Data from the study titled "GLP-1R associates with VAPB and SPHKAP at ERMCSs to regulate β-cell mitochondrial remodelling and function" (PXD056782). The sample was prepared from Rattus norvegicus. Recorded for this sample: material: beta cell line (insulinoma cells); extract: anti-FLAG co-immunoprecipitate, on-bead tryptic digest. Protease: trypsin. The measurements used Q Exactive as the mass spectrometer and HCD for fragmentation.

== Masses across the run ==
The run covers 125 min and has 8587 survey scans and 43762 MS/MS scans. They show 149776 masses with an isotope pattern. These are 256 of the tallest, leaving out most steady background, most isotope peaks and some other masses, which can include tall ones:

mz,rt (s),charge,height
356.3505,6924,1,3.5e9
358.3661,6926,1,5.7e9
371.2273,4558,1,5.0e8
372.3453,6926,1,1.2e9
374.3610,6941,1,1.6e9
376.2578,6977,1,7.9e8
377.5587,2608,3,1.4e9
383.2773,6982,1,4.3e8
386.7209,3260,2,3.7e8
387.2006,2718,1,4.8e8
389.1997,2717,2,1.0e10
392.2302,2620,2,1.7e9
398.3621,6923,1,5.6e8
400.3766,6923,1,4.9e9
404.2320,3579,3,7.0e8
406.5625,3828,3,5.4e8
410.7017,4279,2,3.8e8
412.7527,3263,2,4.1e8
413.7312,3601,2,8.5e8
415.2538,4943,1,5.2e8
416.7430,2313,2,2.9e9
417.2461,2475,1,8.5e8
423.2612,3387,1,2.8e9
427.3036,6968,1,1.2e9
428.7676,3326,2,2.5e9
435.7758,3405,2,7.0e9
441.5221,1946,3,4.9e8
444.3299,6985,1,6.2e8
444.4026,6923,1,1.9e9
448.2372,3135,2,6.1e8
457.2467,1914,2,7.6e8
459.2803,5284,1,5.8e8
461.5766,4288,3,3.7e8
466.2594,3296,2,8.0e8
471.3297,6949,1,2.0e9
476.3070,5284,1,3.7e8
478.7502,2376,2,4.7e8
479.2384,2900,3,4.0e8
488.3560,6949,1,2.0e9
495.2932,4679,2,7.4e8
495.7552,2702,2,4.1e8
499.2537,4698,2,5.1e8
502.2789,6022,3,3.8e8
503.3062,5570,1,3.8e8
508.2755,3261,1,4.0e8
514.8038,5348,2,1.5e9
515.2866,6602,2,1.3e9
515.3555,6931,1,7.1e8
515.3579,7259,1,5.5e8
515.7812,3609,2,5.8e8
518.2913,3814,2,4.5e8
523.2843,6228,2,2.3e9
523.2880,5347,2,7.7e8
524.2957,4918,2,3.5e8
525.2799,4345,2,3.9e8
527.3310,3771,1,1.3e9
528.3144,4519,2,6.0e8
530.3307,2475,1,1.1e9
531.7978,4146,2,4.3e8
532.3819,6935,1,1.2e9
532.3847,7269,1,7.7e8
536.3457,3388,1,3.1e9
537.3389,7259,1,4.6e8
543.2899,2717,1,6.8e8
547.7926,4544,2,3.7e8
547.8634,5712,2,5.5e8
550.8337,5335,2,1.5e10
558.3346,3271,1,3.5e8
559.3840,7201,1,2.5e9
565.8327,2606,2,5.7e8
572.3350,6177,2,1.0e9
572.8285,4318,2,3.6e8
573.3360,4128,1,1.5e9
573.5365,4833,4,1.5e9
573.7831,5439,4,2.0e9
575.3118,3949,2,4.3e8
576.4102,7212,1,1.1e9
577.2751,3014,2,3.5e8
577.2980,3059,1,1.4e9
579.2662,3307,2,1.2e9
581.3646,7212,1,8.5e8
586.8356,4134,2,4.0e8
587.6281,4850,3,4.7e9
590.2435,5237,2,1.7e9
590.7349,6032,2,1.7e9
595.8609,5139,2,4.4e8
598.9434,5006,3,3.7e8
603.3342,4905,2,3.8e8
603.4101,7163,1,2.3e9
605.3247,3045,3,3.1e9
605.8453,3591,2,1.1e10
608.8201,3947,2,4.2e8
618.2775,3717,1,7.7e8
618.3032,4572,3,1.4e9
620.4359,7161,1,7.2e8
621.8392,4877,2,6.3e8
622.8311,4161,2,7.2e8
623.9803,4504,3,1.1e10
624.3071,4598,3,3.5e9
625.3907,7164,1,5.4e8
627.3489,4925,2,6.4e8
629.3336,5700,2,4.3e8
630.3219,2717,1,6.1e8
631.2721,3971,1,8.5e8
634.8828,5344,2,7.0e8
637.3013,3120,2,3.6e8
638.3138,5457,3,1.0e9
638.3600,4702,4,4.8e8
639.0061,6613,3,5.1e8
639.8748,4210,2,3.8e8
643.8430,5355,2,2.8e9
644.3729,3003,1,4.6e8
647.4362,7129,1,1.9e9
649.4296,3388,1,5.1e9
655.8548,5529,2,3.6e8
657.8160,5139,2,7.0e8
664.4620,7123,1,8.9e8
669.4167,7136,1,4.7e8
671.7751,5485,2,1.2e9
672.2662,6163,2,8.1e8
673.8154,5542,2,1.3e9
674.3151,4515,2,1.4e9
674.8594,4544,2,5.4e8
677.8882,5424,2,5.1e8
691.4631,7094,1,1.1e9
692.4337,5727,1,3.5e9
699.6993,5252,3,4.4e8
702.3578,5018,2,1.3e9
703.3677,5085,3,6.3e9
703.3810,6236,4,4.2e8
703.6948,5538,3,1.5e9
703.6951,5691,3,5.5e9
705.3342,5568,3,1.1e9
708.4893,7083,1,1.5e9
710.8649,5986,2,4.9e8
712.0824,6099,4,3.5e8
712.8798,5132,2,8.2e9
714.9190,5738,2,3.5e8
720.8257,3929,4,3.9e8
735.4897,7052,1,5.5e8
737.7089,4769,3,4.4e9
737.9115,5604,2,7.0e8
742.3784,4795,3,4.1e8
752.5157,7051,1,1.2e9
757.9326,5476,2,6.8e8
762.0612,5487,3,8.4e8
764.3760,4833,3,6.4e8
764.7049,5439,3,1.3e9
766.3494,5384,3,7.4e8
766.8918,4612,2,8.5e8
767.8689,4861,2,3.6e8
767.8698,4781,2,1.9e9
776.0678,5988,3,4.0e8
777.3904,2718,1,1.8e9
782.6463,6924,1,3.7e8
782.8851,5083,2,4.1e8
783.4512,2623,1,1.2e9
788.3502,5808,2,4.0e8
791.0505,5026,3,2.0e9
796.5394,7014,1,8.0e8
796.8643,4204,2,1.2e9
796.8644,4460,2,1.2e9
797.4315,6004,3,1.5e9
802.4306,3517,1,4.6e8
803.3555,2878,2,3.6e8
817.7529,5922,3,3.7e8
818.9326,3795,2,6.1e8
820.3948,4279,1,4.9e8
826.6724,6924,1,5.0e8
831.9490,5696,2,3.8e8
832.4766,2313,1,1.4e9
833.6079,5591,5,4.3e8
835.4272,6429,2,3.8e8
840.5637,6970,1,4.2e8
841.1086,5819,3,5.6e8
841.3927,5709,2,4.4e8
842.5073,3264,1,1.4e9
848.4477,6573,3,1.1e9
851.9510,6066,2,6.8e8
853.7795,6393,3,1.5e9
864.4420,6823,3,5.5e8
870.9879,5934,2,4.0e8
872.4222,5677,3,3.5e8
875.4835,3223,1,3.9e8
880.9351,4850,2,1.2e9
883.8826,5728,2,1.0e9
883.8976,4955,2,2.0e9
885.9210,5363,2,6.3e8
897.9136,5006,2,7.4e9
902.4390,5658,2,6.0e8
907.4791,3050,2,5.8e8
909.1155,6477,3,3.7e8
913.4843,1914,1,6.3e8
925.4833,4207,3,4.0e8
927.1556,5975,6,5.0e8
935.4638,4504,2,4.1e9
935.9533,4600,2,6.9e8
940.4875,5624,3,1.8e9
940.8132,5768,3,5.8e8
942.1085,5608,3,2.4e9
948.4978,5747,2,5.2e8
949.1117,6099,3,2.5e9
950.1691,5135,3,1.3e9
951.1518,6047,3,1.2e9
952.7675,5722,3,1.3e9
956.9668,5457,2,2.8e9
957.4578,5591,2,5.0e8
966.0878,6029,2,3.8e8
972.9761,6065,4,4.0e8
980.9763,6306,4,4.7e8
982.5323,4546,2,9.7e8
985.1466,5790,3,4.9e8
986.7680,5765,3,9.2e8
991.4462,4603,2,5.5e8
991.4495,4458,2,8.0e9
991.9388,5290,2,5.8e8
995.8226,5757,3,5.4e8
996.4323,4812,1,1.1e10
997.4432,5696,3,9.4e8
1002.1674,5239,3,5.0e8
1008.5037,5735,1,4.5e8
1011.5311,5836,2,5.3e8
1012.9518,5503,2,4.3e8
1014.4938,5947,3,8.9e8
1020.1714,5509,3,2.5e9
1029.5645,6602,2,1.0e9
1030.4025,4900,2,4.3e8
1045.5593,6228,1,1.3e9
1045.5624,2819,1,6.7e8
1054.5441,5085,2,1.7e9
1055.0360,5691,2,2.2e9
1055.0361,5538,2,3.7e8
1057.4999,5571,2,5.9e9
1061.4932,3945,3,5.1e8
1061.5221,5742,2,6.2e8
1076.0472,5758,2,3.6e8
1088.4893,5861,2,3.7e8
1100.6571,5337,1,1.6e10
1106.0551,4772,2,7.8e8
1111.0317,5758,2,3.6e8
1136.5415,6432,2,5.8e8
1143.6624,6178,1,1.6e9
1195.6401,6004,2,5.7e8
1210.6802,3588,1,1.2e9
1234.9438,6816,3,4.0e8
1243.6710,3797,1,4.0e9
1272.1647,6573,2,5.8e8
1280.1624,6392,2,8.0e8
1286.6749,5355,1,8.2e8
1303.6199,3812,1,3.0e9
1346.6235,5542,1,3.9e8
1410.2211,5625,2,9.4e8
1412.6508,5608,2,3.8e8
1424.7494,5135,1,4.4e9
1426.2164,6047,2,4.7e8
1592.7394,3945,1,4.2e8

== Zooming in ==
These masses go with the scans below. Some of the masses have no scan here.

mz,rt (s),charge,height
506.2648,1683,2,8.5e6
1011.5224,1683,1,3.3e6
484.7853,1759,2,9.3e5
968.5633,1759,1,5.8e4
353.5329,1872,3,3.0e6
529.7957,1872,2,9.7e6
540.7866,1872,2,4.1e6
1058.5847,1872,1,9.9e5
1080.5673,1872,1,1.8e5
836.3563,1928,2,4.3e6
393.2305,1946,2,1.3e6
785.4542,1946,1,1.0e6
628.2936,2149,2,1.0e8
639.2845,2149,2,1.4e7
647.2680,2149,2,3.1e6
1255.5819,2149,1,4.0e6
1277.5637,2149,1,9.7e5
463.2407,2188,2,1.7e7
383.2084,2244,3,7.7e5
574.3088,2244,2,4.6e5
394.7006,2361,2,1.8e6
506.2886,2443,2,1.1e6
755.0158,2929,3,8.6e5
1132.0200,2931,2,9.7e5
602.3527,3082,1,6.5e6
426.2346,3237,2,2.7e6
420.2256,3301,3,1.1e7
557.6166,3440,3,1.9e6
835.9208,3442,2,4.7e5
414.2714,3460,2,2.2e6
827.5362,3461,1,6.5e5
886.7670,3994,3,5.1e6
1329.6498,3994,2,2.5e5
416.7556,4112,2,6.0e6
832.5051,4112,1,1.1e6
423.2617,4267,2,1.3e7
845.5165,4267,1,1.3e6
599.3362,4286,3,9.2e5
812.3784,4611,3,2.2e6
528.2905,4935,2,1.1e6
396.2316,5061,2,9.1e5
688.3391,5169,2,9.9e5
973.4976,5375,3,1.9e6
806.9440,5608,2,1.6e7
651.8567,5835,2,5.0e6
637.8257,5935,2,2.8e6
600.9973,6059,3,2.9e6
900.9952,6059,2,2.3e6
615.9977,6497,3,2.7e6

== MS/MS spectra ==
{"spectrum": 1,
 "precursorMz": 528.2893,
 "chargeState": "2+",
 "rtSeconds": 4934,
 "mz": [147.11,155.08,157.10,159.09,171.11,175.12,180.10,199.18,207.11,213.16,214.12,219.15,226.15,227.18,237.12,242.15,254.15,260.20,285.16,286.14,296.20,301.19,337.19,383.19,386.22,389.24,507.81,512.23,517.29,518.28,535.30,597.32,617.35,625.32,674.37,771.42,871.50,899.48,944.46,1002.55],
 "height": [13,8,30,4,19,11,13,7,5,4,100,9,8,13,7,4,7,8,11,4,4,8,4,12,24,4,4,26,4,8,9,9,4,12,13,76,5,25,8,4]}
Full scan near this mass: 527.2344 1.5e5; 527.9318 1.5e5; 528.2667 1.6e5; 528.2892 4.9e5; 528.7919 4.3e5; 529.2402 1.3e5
Ranked matches:
- [Carbamyl]-IGAPGVEEIK 90%
Peak labels: y1 147.11 | y2 260.20 | y3 389.24 | y4 518.28 | y5 617.35 | y6 674.37 | y7 771.42 | y7(2+) 386.22 | y9 899.48 | b1 157.10 | b2 214.12 | b3 285.16 | internal-PG 155.08 | internal-PGV 254.15 | internal-GVE 286.14 | internal-PGVE 383.19 | internal-PGVEE 512.23 | internal-PGVEEI 625.32

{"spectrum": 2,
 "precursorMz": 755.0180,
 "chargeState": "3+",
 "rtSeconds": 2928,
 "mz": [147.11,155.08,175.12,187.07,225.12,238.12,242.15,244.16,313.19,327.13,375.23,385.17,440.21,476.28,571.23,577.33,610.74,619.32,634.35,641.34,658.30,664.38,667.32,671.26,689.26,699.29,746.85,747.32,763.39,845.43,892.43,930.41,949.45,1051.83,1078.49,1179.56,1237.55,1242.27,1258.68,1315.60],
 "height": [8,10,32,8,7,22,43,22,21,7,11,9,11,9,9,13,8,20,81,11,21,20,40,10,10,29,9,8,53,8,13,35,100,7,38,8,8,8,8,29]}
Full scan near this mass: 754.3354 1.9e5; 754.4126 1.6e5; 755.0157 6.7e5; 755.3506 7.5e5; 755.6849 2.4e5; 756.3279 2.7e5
Ranked matches:
- LQAQTSEGDPGTEGEEGTTTVR 99%
Peak labels: y1 175.12 | y3 375.23 | y4 476.28 | y5 577.33 | y6 634.35 | y7 763.39 | y8 892.43 | y9 949.45 | y10 1078.49 | y11 1179.56 | y13(2+) 667.32 | b2 242.15 | b3 313.19 | b9 930.41 | y13-H2O 1315.60 | y13-H2O(2+) 658.30 | b2-NH3 225.12 | internal-PG 155.08 | internal-EG 187.07 | internal-PGTE 385.17

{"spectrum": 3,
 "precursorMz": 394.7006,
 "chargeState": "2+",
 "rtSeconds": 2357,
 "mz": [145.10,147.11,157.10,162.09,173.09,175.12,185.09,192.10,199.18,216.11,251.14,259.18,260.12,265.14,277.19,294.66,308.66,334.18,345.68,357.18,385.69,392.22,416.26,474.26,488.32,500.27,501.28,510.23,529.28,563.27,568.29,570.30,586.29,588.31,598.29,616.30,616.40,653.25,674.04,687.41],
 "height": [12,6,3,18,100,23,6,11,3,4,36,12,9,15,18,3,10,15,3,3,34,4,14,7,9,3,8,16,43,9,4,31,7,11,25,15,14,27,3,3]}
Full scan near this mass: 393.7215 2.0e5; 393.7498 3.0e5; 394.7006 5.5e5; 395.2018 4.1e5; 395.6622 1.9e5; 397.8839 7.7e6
Ranked matches:
- TASPQQ[Deamidated]R 50%
- TASPQ[Deamidated]QR 30%
Peak labels for the first candidate: y1 175.12 | y4 529.28 | y4(2+) 265.14 | y5 616.30 | y5(2+) 308.66 | b2 173.09 | b3 260.12 | b4 357.18 | y5-H2O 598.29 | a2 145.10 | parent-H2O(2+) 385.69 | internal-SP-CO 157.10 | internal-SP 185.09

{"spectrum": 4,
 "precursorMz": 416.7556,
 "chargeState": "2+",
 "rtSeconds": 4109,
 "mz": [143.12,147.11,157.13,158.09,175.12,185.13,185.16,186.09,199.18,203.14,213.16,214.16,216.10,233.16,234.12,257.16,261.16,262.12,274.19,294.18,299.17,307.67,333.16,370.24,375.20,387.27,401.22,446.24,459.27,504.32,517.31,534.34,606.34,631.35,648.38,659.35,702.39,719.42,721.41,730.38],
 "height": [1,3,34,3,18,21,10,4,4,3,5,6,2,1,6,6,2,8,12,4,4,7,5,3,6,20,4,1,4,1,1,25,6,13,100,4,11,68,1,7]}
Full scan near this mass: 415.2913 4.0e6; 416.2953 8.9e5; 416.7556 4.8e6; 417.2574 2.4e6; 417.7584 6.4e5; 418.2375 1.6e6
Ranked matches:
- LANFLVR 99%
Peak labels: y1 175.12 | y2 274.19 | y3 387.27 | y4 534.34 | y5 648.38 | y6 719.42 | b2 185.13 | b3 299.17 | b4 446.24 | y1-NH3 158.09 | y2-NH3 257.16 | y3-NH3 370.24 | y4-NH3 517.31 | y5-NH3 631.35 | y6-NH3 702.39 | a2 157.13 | internal-LV-CO 185.16 | internal-AN 186.09 | internal-LV 213.16 | internal-FL-CO 233.16 | internal-NF-CO 234.12 | internal-FL 261.16 | internal-NF 262.12 | internal-ANF 333.16 | internal-NFL 375.20

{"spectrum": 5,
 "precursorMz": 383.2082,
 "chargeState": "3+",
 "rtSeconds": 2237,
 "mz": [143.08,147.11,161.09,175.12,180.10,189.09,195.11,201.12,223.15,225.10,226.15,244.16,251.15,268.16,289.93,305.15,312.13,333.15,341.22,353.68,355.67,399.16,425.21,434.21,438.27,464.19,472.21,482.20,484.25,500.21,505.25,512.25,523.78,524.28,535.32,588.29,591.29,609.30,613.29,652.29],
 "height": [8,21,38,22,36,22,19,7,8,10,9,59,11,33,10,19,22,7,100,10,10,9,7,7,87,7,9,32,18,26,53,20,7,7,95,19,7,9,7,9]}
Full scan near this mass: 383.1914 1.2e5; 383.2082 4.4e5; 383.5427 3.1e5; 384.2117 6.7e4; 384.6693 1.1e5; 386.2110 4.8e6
Ranked matches:
- TSSSHLPPPPK 99%
Peak labels: y1 147.11 | y2 244.16 | y3 341.22 | y4 438.27 | y5 535.32 | y5(2+) 268.16 | y10(2+) 523.78 | b2 189.09 | b5 500.21 | b6 613.29 | b7(2+) 355.67 | y2-H2O 226.15 | b5-H2O 482.20 | a2 161.09 | a5 472.21 | internal-PP 195.11 | internal-HL-CO 223.15 | internal-SH 225.10 | internal-HL 251.15 | internal-SSH 312.13 | internal-SSSH 399.16 | internal-SSHL 425.21

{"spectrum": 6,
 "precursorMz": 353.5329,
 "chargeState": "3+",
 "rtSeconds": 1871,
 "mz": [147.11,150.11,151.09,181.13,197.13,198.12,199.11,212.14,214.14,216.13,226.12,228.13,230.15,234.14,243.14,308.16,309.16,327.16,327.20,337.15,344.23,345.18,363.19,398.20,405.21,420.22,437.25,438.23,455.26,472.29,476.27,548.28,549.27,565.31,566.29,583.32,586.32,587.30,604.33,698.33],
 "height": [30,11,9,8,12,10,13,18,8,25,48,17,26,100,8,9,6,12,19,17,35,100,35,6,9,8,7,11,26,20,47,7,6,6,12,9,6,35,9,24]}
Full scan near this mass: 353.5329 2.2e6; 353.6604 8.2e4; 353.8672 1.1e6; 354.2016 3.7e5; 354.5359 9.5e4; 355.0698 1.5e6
Ranked matches:
- KTPQQLESK 99%
Peak labels: y1 147.11 | y2 234.14 | y3 363.19 | y4 476.27 | y5 604.33 | b2 230.15 | b3 327.20 | b4 455.26 | b4(2+) 228.13 | b5 583.32 | y2-H2O 216.13 | y3-H2O 345.18 | y5-H2O 586.32 | y5-NH3 587.30 | b2-H2O 212.14 | b4-H2O 437.25 | b4-NH3 438.23 | b5-H2O 565.31 | b5-NH3 566.29 | internal-PQ-CO 198.12 | internal-TP 199.11 | internal-PQ 226.12 | internal-TPQ-H2O 309.16 | internal-TPQ 327.16

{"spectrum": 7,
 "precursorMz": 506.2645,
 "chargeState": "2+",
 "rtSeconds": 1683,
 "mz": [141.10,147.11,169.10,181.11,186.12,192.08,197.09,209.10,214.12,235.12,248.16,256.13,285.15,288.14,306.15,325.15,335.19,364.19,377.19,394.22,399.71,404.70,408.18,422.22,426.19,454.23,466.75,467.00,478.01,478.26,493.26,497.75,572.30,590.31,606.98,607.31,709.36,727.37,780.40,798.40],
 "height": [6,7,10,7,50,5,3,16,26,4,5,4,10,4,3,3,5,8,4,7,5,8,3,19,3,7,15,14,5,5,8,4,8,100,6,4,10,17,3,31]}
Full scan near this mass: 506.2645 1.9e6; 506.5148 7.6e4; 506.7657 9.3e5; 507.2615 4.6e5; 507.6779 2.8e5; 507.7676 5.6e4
Ranked matches:
- AHPAAAASTSK 85%
Peak labels: y1 147.11 | y3 335.19 | y5 493.26 | b2 209.10 | b3 306.15 | b4 377.19 | b3-H2O 288.14 | a2 181.11 | parent-NH3(2+) 497.75 | internal-AAA 214.12 | internal-AAAA 285.15

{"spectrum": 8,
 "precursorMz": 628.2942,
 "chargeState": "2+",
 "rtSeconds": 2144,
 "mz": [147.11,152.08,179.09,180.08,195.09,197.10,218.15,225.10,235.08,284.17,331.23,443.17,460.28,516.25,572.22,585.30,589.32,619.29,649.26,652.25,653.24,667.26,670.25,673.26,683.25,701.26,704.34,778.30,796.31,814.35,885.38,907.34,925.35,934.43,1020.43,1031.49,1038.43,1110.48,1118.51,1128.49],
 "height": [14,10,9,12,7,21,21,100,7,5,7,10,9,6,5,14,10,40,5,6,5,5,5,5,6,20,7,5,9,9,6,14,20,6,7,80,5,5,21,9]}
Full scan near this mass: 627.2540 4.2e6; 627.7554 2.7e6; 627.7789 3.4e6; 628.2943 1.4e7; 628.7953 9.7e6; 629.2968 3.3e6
Ranked matches:
- HSPTEDEEIAK 99%
Peak labels: y1 147.11 | y2 218.15 | y3 331.23 | y4 460.28 | y5 589.32 | y6 704.34 | y8 934.43 | y9 1031.49 | y9(2+) 516.25 | y10 1118.51 | b2 225.10 | b6 667.26 | b7 796.31 | b8 925.35 | b9 1038.43 | b6-H2O 649.26 | b7-H2O 778.30 | b8-H2O 907.34 | b9-H2O 1020.43 | a2 197.10 | parent-H2O(2+) 619.29 | internal-PTED 443.17 | internal-PTEDE 572.22 | internal-PTEDEE 701.26

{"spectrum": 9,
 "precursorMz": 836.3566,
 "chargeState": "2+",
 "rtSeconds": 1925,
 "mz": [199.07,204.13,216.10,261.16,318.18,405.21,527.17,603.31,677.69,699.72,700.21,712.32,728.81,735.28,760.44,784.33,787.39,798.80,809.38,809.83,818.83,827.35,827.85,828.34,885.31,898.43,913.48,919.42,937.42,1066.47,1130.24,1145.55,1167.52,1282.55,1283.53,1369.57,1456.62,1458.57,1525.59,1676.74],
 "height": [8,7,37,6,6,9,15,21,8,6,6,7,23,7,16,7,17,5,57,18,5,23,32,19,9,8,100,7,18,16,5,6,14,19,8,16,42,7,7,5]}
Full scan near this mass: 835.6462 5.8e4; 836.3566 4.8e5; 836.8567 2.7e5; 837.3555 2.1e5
Ranked matches: unassigned

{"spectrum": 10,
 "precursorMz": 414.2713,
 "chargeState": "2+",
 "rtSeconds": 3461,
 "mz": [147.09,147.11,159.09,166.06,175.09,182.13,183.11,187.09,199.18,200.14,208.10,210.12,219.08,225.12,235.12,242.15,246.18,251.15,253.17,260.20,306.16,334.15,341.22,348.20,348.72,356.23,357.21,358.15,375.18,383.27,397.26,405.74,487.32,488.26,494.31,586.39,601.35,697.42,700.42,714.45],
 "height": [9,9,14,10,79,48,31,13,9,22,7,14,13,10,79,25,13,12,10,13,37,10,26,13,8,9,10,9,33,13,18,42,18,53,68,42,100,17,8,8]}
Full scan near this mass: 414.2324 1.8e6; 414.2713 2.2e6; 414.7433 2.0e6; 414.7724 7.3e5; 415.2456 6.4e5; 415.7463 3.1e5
Ranked matches:
- LQVLQVK 99%
Peak labels: y1 147.11 | y2 246.18 | y4 487.32 | y5 586.39 | y6 714.45 | b2 242.15 | b3 341.22 | y3-H2O 356.23 | y3-NH3 357.21 | y6-NH3 697.42 | b2-NH3 225.12

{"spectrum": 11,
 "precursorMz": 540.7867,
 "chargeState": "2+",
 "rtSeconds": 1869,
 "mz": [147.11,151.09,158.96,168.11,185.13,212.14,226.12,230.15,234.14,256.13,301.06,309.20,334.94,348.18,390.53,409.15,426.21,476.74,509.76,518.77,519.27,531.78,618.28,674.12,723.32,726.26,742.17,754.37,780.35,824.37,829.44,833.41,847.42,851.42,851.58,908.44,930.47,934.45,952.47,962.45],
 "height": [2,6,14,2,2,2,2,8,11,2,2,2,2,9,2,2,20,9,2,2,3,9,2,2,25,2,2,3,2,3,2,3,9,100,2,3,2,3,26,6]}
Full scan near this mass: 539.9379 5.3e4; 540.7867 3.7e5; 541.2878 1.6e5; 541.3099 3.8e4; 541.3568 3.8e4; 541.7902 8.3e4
Against scan 6, the neutral mass is about 21.98 Da heavier. Recurring here: scan 6's b2, y1 and y2.
Ranked matches:
- KTPQQLESK plus a sodium ion in place of a proton (+21.982 Da), site not determined 90%
Peak labels: y1 147.11 | y2 234.14 | y6 754.37 | y7 851.42 | y7(2+) 426.21 | y8 952.47 | y8(2+) 476.74 | b2 230.15 | b7 847.42 | b8 934.45 | y7-H2O 833.41 | b2-H2O 212.14 | parent-H2O(2+) 531.78 | internal-PQ 226.12 | internal-PQQLE[Cation:Na] 618.28

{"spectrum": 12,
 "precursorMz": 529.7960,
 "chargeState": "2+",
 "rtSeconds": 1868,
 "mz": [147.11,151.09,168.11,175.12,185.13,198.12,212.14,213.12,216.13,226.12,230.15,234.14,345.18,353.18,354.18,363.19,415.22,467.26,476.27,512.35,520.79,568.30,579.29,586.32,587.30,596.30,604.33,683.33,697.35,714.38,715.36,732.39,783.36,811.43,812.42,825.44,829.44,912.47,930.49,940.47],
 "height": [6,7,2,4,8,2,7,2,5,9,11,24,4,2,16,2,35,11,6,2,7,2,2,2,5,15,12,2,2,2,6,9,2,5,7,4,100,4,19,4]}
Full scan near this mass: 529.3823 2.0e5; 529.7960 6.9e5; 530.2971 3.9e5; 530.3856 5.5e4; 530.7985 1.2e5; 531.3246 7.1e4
The same neutral mass as scan 6, in a different charge state and at about the same time. Shared peaks include scan 6's b2, y1, y2, y3, y4 and y5.
Ranked matches:
- KTPQQLESK 99%
Peak labels: y1 147.11 | y2 234.14 | y3 363.19 | y4 476.27 | y5 604.33 | y6 732.39 | y7 829.44 | y7(2+) 415.22 | y8 930.49 | b2 230.15 | b7 825.44 | b8 912.47 | y2-H2O 216.13 | y3-H2O 345.18 | y5-H2O 586.32 | y5-NH3 587.30 | y6-H2O 714.38 | y6-NH3 715.36 | y7-H2O 811.43 | b2-H2O 212.14 | b2-NH3 213.12 | parent-H2O(2+) 520.79 | internal-PQ-CO 198.12 | internal-PQ 226.12 | internal-PQQ 354.18 | internal-PQQL 467.26 | internal-PQQLE 596.30 | internal-PQQLES 683.33

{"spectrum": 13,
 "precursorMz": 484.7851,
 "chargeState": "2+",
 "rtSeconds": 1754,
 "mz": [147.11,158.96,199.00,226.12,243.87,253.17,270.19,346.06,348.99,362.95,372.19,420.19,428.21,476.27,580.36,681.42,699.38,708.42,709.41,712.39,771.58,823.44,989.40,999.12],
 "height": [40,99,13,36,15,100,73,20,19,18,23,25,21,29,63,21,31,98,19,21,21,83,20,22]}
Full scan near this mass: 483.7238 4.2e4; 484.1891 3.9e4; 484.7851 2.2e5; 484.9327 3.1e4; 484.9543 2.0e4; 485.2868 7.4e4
Ranked matches:
- LRPVNQNK 95%
Peak labels: y1 147.11 | y6 699.38 | b2 270.19 | b5 580.36 | b6 708.42 | y3-NH3 372.19 | b2-NH3 253.17 | parent-NH3(2+) 476.27

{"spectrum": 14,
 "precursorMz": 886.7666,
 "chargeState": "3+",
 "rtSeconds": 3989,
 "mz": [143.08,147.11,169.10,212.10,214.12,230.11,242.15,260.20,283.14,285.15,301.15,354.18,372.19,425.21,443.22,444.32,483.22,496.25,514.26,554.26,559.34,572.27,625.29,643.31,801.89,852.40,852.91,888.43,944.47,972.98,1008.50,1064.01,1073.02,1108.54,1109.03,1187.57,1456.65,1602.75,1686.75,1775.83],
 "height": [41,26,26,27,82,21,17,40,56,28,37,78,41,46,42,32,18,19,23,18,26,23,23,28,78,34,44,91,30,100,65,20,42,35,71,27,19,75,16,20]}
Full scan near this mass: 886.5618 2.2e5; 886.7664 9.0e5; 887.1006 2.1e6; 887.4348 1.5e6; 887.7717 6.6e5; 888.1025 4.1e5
Ranked matches:
- AAAASAAEAGIATPGTEGERDSDDALLK 99%
Peak labels: y1 147.11 | y2 260.20 | y4 444.32 | y5 559.34 | y15 1602.75 | y15(2+) 801.89 | y16(2+) 852.40 | y18(2+) 944.47 | y19(2+) 972.98 | y20(2+) 1008.50 | y21(2+) 1073.02 | y22(2+) 1108.54 | y24(2+) 1187.57 | b2 143.08 | b3 214.12 | b4 285.15 | b5 372.19 | b6 443.22 | b7 514.26 | b8 643.31 | y21-H2O(2+) 1064.01 | b5-H2O 354.18 | b6-H2O 425.21 | b7-H2O 496.25 | b8-H2O 625.29 | internal-AAS-H2O 212.10 | internal-AAS 230.11 | internal-AGI 242.15 | internal-AAAS 301.15 | y16(2+)+i 852.91 | y22(2+)+i 1109.03

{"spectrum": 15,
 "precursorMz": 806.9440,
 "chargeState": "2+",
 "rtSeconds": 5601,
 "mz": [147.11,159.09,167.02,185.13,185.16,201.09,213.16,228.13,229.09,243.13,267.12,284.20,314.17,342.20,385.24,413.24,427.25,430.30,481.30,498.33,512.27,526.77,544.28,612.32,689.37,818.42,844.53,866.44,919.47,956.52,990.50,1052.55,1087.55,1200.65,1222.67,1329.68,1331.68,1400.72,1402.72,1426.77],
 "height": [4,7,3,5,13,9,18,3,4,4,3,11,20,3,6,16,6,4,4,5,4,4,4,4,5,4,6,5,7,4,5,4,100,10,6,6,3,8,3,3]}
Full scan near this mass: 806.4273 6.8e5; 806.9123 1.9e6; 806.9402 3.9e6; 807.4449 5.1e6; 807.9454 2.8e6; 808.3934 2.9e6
Ranked matches:
- VLAELPATELVQACR 99%
Peak labels: y7 818.42 | y8 919.47 | y9 990.50 | y10 1087.55 | y10(2+) 544.28 | y11 1200.65 | y12 1329.68 | y13 1400.72 | b2 213.16 | b3 284.20 | b4 413.24 | a2 185.16 | a4 385.24 | internal-LA 185.13 | internal-AE 201.09 | internal-VQ 228.13 | internal-EL 243.13 | internal-LAE 314.17 | internal-ELV 342.20 | internal-LAEL 427.25 | internal-PATEL 512.27

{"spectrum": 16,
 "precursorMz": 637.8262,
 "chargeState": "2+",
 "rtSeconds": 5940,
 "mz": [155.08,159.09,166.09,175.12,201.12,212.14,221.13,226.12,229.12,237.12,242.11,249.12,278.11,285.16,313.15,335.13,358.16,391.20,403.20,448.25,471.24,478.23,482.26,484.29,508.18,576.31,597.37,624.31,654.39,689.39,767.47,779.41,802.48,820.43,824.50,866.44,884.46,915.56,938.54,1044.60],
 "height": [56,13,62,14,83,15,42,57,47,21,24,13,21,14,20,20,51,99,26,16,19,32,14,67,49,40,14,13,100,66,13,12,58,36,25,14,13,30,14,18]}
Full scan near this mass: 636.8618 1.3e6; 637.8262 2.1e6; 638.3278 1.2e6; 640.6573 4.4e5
Ranked matches:
- TFGPPPSLSPGAF 99%
Peak labels: y1 166.09 | y2 237.12 | y4 391.20 | y5 478.23 | b2 249.12 | b4 403.20 | b9 884.46 | b8-H2O 779.41 | b9-H2O 866.44 | a2 221.13 | internal-PGA 226.12 | internal-SPG 242.11 | internal-SPGA 313.15 | internal-PPSLS 482.26

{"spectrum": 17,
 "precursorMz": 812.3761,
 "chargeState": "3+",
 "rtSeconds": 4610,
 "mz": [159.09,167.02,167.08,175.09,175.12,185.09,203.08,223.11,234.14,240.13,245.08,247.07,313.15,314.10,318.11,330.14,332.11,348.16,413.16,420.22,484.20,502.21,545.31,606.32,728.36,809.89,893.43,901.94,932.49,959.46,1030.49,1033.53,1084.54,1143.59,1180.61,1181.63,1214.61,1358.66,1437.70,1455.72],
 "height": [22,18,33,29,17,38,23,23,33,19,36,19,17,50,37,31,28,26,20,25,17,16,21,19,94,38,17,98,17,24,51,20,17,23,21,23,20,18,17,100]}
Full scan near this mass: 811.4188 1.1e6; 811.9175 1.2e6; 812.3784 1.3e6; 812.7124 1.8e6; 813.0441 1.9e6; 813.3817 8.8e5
Ranked matches:
- AMDESVPSYPGSAIATHDSVWSK 99%
Peak labels: y2 234.14 | y3 420.22 | y5 606.32 | y8 959.46 | y9 1030.49 | y10 1143.59 | y11 1214.61 | y13 1358.66 | y14 1455.72 | y14(2+) 728.36 | y15(2+) 809.89 | y17(2+) 901.94 | b2 203.08 | b3 318.11 | y14-H2O 1437.70 | y17-NH3(2+) 893.43 | a2 175.09 | internal-PS-H2O 167.08 | internal-PS 185.09 | internal-DE 245.08 | internal-MD 247.07 | internal-PGSA 313.15 | internal-DES-H2O 314.10 | internal-PSY-H2O 330.14 | internal-DES 332.11 | internal-PSY 348.16 | imm. W 159.09

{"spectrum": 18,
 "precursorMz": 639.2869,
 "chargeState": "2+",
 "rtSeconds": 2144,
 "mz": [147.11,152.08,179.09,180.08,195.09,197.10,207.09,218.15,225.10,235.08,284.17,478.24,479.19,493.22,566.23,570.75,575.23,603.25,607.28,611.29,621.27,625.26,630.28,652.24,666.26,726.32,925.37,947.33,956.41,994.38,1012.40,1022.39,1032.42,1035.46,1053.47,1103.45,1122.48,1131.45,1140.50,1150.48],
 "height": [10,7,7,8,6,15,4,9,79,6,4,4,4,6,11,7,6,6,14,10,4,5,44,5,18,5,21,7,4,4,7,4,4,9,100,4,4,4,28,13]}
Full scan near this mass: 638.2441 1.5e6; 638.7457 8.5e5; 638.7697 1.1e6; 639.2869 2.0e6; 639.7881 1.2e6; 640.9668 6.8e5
Compared with scan 8, this peptide measures about 21.99 Da heavier. The peaks in common include that scan's b2, y1 and y2. Moved by the same mass: that scan's b8 to 947.33, y5 to 611.29, y6 to 726.32, y8 to 956.41, y9 to 1053.47.
Ranked matches:
- HSPTEDEEIAK + a sodium ion in place of a proton (+21.982 Da) (site open) 90%
Peak labels: y1 147.11 | y2 218.15 | y5 611.29 | y6 726.32 | y8 956.41 | y9 1053.47 | y10 1140.50 | y10(2+) 570.75 | b2 225.10 | b8 947.33 | b10 1131.45 | b10(2+) 566.23 | y9-H2O 1035.46 | y10-H2O 1122.48 | b2-H2O 207.09 | a2 197.10 | a10 1103.45 | parent-H2O(2+) 630.28

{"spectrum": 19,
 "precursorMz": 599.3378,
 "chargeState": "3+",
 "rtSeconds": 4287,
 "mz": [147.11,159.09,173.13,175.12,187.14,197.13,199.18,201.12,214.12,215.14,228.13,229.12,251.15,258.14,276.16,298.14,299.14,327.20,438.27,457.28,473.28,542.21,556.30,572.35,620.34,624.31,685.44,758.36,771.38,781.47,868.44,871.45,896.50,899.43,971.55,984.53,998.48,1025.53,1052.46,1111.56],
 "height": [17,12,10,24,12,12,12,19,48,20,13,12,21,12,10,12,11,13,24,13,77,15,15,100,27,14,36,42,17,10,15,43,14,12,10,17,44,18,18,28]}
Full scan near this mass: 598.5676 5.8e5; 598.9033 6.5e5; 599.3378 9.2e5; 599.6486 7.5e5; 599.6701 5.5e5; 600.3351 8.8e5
Ranked matches:
- KLSQPAEEDLIVGLQR 90%
Peak labels: y1 175.12 | y4 473.28 | y5 572.35 | y6 685.44 | b4 457.28 | b9 998.48 | b10 1111.56 | internal-PAE 298.14 | internal-PAEED 542.21

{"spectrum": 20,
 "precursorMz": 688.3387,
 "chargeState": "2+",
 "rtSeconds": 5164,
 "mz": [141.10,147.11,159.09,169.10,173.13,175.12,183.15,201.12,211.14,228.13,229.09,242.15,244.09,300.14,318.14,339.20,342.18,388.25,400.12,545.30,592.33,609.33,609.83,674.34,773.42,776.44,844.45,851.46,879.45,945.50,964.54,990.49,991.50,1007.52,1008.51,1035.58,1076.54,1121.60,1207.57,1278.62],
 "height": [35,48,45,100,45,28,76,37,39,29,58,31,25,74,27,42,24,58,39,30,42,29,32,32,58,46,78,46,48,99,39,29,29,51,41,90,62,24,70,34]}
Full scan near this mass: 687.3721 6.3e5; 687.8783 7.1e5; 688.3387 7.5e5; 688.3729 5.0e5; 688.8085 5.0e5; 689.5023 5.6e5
Ranked matches:
- PAMMTAVEALEGR 99%
Peak labels: y1 175.12 | y5 545.30 | y6 674.34 | y7 773.42 | y8 844.45 | y9 945.50 | y10 1076.54 | y11 1207.57 | y12 1278.62 | b2 169.10 | b3 300.14 | a2 141.10

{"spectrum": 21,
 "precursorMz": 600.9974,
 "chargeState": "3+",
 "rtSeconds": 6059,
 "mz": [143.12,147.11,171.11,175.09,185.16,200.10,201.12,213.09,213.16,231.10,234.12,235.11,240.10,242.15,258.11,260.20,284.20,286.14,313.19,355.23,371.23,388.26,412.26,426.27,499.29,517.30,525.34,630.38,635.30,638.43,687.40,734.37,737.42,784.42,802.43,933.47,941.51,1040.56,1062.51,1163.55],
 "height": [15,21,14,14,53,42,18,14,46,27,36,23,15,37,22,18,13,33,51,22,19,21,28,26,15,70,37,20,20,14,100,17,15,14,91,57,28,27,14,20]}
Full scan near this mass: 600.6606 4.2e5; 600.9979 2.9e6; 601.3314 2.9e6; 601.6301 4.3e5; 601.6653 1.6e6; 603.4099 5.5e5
Ranked matches:
- VLAQLLTEMDGIEQLK 99%
Peak labels: y1 147.11 | y2 260.20 | y3 388.26 | y4 517.30 | y5 630.38 | y6 687.40 | y7 802.43 | y8 933.47 | y9 1062.51 | y10 1163.55 | b2 213.16 | b3 284.20 | b4 412.26 | b5 525.34 | b6 638.43 | y3-NH3 371.23 | y4-H2O 499.29 | y7-H2O 784.42 | a2 185.16 | internal-GI-CO 143.12 | internal-GI 171.11 | internal-AQ 200.10 | internal-TE-H2O 213.09 | internal-TE 231.10 | internal-EQ-H2O 240.10 | internal-QL 242.15 | internal-EQ 258.11 | internal-DGI 286.14 | internal-LAQ 313.19 | internal-QLL 355.23 | internal-LAQL 426.27

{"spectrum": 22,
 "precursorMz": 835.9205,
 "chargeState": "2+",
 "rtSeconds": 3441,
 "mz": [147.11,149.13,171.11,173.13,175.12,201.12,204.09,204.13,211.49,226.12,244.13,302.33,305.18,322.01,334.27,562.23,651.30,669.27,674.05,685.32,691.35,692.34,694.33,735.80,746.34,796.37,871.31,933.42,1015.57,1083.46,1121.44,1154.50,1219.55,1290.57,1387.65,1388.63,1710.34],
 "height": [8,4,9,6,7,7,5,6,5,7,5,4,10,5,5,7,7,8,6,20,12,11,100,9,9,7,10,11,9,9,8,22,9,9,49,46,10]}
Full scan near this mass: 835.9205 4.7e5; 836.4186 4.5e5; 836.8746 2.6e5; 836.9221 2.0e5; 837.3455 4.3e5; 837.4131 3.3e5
Ranked matches:
- GLIPAGTQHGMMATTGK 99%
Peak labels: y1 147.11 | y2 204.13 | y3 305.18 | y8 796.37 | y9 933.42 | y12 1219.55 | y13 1290.57 | y14 1387.65 | y14(2+) 694.33 | b2 171.11 | y14-H2O(2+) 685.32 | internal-PAG 226.12

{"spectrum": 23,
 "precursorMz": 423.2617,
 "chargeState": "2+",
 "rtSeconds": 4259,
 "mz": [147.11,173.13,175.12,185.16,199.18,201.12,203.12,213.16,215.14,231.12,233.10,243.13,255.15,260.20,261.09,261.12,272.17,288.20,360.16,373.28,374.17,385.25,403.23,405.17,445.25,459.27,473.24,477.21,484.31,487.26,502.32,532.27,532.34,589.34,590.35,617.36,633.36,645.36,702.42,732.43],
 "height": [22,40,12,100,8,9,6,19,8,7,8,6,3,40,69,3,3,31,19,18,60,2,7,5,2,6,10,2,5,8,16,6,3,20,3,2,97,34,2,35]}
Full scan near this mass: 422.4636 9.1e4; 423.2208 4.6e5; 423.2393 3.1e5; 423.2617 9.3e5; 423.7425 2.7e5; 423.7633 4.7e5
Ranked matches:
- LVMEIIK 99%
Peak labels: y1 147.11 | y2 260.20 | y3 373.28 | y4 502.32 | y5 633.36 | y6 732.43 | b2 213.16 | b4 473.24 | y4-H2O 484.31 | a2 185.16 | a4 445.25 | internal-VM-CO 203.12 | internal-EI-CO 215.14 | internal-VM 231.12 | internal-ME-CO 233.10 | internal-EI 243.13 | internal-ME 261.09 | internal-VME 360.16 | internal-MEI 374.17 | internal-MEII 487.26

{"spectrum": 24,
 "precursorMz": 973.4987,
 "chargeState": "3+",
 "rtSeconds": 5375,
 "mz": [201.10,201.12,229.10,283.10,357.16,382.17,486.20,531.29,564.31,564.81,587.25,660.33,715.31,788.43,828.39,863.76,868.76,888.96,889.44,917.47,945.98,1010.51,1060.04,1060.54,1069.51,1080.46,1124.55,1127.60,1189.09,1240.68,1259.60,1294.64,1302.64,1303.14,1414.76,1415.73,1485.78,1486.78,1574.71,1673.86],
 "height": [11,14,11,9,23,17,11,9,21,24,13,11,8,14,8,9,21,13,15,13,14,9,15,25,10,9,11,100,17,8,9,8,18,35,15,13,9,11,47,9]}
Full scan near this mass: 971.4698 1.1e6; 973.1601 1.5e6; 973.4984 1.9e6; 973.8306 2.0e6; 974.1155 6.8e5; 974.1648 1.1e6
Ranked matches:
- LSLPMQETQLCSTASSLPLEKEEQVR picked at isotope +1 98%
Peak labels: y4 531.29 | y5 660.33 | y6 788.43 | y7 917.47 | y9 1127.60 | y9(2+) 564.31 | y10 1240.68 | y12 1414.76 | y13 1485.78 | y15 1673.86 | y16(2+) 888.96 | y19(2+) 1060.04 | y20(2+) 1124.55 | y23(2+) 1302.64 | y23(3+) 868.76 | b2 201.12 | b9-H2O 1010.51 | internal-PM-CO 201.10 | internal-PM 229.10 | internal-PMQ 357.16 | internal-PMQE 486.20 | internal-PMQETQ 715.31 | y9(2+)+i 564.81 | y19(2+)+i 1060.54 | y23(2+)+i 1303.14 | y13+i 1486.78

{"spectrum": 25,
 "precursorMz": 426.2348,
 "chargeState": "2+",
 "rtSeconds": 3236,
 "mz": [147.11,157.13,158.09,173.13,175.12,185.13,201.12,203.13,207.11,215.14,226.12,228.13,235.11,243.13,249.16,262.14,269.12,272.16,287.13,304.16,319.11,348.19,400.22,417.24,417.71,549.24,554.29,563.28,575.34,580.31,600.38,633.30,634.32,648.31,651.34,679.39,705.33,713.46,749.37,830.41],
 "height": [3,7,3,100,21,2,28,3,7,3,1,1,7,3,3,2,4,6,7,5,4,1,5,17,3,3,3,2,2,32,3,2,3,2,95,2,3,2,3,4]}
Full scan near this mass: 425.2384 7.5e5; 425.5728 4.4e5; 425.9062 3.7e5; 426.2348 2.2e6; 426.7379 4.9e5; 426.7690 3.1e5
Ranked matches:
- SLAYIER 99%
Peak labels: y1 175.12 | y2 304.16 | y3 417.24 | y4 580.31 | y5 651.34 | b2 201.12 | b3 272.16 | y1-NH3 158.09 | y2-NH3 287.13 | y3-NH3 400.22 | y4-NH3 563.28 | y5-NH3 634.32 | a2 173.13 | internal-LA-CO 157.13 | internal-LA 185.13 | internal-AY-CO 207.11 | internal-IE-CO 215.14 | internal-AY 235.11 | internal-IE 243.13 | internal-LAY 348.19

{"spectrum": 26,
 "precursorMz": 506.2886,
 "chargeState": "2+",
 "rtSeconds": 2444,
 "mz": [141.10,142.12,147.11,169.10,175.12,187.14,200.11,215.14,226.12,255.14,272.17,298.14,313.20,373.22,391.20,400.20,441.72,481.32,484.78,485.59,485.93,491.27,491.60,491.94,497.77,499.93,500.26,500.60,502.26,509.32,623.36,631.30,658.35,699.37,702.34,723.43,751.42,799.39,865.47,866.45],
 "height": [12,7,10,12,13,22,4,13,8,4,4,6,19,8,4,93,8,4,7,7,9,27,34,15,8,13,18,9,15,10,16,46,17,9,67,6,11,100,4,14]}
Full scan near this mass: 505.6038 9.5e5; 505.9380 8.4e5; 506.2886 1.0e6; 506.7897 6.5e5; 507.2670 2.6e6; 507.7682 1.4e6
Ranked matches:
- [Carbamyl]-LRPVNQNK 30%
Peak labels: y1 147.11 | y6 699.37 | b2 313.20 | b4 509.32 | b5 623.36 | b6 751.42 | b7 865.47 | a4 481.32 | a6 723.43 | parent-NH3(2+) 497.77

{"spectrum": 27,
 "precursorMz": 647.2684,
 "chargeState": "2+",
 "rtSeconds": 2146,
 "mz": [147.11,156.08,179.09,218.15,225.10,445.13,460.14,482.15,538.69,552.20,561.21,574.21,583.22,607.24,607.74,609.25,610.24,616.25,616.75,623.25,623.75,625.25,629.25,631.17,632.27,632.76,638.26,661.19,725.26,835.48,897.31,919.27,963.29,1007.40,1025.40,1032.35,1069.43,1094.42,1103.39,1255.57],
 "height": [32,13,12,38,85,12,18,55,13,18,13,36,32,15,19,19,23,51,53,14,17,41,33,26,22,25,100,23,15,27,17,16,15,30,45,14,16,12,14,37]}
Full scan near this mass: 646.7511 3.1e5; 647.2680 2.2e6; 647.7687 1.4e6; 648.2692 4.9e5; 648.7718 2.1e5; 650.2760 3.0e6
Ranked matches:
- HSPTEDEEIAK, carrying a calcium ion in place of two protons (+37.947 Da) at an undetermined site 30%
Peak labels: y1 147.11 | y2 218.15 | y9 1069.43 | b2 225.10 | b8 963.29 | b8(2+) 482.15 | b9(2+) 538.69 | b10(2+) 574.21 | y6-NH3 725.26 | parent-H2O(2+) 638.26

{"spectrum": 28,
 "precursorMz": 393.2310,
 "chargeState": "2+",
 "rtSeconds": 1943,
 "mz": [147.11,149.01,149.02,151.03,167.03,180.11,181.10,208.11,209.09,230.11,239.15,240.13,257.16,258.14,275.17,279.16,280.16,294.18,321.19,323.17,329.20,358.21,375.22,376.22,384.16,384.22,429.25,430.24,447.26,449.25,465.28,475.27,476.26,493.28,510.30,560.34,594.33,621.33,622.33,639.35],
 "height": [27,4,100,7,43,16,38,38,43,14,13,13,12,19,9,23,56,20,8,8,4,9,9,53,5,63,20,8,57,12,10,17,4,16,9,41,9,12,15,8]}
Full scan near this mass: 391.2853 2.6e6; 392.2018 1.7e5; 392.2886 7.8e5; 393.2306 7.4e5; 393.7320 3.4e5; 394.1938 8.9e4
Ranked matches:
- QPLATQK 99%
Peak labels: y1 147.11 | y2 275.17 | y3 376.22 | y4 447.26 | y5 560.34 | y6(2+) 329.20 | b6 639.35 | y2-H2O 257.16 | y2-NH3 258.14 | y3-H2O 358.21 | y4-H2O 429.25 | b2-H2O 208.11 | b2-NH3 209.09 | b3-H2O 321.19 | b5-H2O 493.28 | b6-H2O 621.33 | b6-NH3 622.33 | parent-H2O(2+) 384.22 | internal-TQ 230.11

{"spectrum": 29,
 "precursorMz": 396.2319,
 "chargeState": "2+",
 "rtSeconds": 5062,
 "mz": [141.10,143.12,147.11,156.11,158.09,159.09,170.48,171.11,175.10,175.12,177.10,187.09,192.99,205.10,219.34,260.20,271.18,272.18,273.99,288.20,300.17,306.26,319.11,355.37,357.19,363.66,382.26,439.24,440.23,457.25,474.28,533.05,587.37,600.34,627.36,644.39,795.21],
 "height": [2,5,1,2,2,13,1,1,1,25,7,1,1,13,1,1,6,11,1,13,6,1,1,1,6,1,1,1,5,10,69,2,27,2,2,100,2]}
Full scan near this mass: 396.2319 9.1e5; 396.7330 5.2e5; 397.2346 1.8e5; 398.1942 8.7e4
Ranked matches:
- FGGRNIK 25%
Peak labels: y1 147.11 | y2 260.20 | y5 587.37 | y6 644.39 | b2 205.10 | y6-NH3 627.36 | b2-H2O 187.09 | a2 177.10

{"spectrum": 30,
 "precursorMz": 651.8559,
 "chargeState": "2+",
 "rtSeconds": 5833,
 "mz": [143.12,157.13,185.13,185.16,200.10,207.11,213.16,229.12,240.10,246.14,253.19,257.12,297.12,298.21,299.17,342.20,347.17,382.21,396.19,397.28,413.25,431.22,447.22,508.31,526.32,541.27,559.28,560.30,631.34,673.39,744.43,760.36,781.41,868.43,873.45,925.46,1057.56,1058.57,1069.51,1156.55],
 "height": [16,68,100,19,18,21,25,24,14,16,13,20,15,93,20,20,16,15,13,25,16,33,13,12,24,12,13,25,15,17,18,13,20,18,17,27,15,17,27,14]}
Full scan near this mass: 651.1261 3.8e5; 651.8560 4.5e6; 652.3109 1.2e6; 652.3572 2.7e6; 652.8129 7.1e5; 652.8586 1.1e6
Ranked matches:
- AIIVEFAQQGLN 99%
Peak labels: y2 246.14 | y4 431.22 | y5 559.28 | b2 185.13 | b3 298.21 | b4 397.28 | b5 526.32 | b6 673.39 | b7 744.43 | b10 1057.56 | y2-NH3 229.12 | y7-NH3 760.36 | b5-H2O 508.31 | a2 157.13 | internal-IV-CO 185.16 | internal-AQ 200.10 | internal-IV 213.16 | internal-QQ 257.12 | internal-QGL 299.17 | internal-IVE 342.20 | internal-FAQ 347.17 | internal-VEFA 447.22 | b10+i 1058.57

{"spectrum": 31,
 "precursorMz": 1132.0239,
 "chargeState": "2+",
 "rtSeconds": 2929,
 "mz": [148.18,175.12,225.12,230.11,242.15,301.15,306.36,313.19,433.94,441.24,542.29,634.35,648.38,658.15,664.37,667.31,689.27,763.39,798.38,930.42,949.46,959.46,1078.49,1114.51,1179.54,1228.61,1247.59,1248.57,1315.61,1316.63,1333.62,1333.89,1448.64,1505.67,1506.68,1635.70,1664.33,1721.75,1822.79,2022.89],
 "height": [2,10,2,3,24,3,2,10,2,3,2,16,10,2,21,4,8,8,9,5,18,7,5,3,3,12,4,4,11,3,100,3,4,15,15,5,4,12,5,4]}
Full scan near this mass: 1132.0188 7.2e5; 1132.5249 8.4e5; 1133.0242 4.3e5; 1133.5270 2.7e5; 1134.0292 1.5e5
The same neutral mass as scan 2, at another charge and at about the same time. The peaks in common include scan 2's b9, y1, y6, y7, y9, y10, y11 and y13(2+).
Ranked matches:
- LQAQTSEGDPGTEGEEGTTTVR 99%
Peak labels: y1 175.12 | y6 634.35 | y7 763.39 | y9 949.46 | y10 1078.49 | y11 1179.54 | y13 1333.62 | y13(2+) 667.31 | y14 1448.64 | y15 1505.67 | y17 1721.75 | y18 1822.79 | b2 242.15 | b3 313.19 | b4 441.24 | b5 542.29 | b9 930.42 | y13-H2O 1315.61 | b2-NH3 225.12 | internal-QT 230.11 | internal-AQT 301.15 | y15+i 1506.68

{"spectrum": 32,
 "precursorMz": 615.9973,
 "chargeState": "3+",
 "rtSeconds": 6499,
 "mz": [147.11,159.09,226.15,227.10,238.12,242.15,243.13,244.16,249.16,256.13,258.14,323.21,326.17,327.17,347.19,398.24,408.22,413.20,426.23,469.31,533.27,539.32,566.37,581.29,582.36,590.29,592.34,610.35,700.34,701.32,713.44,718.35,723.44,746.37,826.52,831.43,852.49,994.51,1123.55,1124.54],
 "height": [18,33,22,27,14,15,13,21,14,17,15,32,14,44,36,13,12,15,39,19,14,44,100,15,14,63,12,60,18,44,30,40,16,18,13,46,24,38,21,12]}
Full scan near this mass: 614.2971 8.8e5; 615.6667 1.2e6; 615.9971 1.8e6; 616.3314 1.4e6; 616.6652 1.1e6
Ranked matches:
- PSAAVLALEYLQGWAEK 99%
Peak labels: y1 147.11 | y3 347.19 | y4 533.27 | y5 590.29 | y6 718.35 | y7 831.43 | y9 1123.55 | b3 256.13 | b4 327.17 | b5 426.23 | b6 539.32 | b7 610.35 | b8 723.44 | b9 852.49 | y2-H2O 258.14 | y6-H2O 700.34 | y6-NH3 701.32 | b3-H2O 238.12 | b5-H2O 408.22 | b7-H2O 592.34 | a5 398.24 | a7 582.36 | internal-LQ 242.15 | internal-LE 243.13 | imm. W 159.09

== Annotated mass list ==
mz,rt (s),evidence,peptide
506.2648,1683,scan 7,AHPAAAASTSK
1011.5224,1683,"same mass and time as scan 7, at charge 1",AHPAAAASTSK
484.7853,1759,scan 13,LRPVNQNK
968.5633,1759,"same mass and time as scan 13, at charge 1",LRPVNQNK
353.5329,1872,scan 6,KTPQQLESK
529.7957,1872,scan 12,KTPQQLESK
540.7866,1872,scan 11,"KTPQQLESK plus a sodium ion in place of a proton (+21.982 Da), site not determined"
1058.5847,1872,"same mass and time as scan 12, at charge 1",KTPQQLESK
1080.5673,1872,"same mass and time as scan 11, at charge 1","KTPQQLESK, carrying a sodium ion in place of a proton (+21.982 Da) at an undetermined site"
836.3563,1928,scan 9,unknown
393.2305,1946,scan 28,QPLATQK
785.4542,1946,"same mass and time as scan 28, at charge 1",QPLATQK
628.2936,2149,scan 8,HSPTEDEEIAK
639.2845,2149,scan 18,"HSPTEDEEIAK plus a sodium ion in place of a proton (+21.982 Da), site not determined"
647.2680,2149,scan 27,HSPTEDEEIAK with a calcium ion in place of two protons (+37.947 Da); the site is not settled (only a guess)
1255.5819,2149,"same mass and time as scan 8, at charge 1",HSPTEDEEIAK
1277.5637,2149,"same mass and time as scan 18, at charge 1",HSPTEDEEIAK + a sodium ion in place of a proton (+21.982 Da) (site open)
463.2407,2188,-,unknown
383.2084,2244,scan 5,TSSSHLPPPPK
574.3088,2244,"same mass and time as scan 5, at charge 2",TSSSHLPPPPK
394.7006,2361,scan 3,TASPQQ[Deamidated]R (site uncertain)
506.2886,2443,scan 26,[Carbamyl]-LRPVNQNK (only a guess)
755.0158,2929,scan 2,LQAQTSEGDPGTEGEEGTTTVR
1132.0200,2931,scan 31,LQAQTSEGDPGTEGEEGTTTVR
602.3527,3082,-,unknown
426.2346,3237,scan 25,SLAYIER
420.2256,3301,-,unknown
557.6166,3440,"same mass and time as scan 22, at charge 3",GLIPAGTQHGMMATTGK
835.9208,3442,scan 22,GLIPAGTQHGMMATTGK
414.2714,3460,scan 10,LQVLQVK
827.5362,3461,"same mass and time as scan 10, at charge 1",LQVLQVK
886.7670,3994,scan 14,AAAASAAEAGIATPGTEGERDSDDALLK
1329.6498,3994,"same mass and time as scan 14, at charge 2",AAAASAAEAGIATPGTEGERDSDDALLK
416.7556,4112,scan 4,LANFLVR
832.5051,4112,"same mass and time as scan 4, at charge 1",LANFLVR
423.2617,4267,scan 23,LVMEIIK
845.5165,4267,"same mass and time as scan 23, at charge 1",LVMEIIK
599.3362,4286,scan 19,KLSQPAEEDLIVGLQR
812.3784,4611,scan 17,AMDESVPSYPGSAIATHDSVWSK
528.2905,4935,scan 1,[Carbamyl]-IGAPGVEEIK
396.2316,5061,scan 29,FGGRNIK (only a guess)
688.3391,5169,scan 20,PAMMTAVEALEGR
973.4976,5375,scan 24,LSLPMQETQLCSTASSLPLEKEEQVR picked at isotope +1
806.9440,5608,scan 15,VLAELPATELVQACR
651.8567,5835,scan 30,AIIVEFAQQGLN
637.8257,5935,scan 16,TFGPPPSLSPGAF
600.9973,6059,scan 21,VLAQLLTEMDGIEQLK
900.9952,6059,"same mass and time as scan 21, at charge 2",VLAQLLTEMDGIEQLK
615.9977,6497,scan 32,PSAAVLALEYLQGWAEK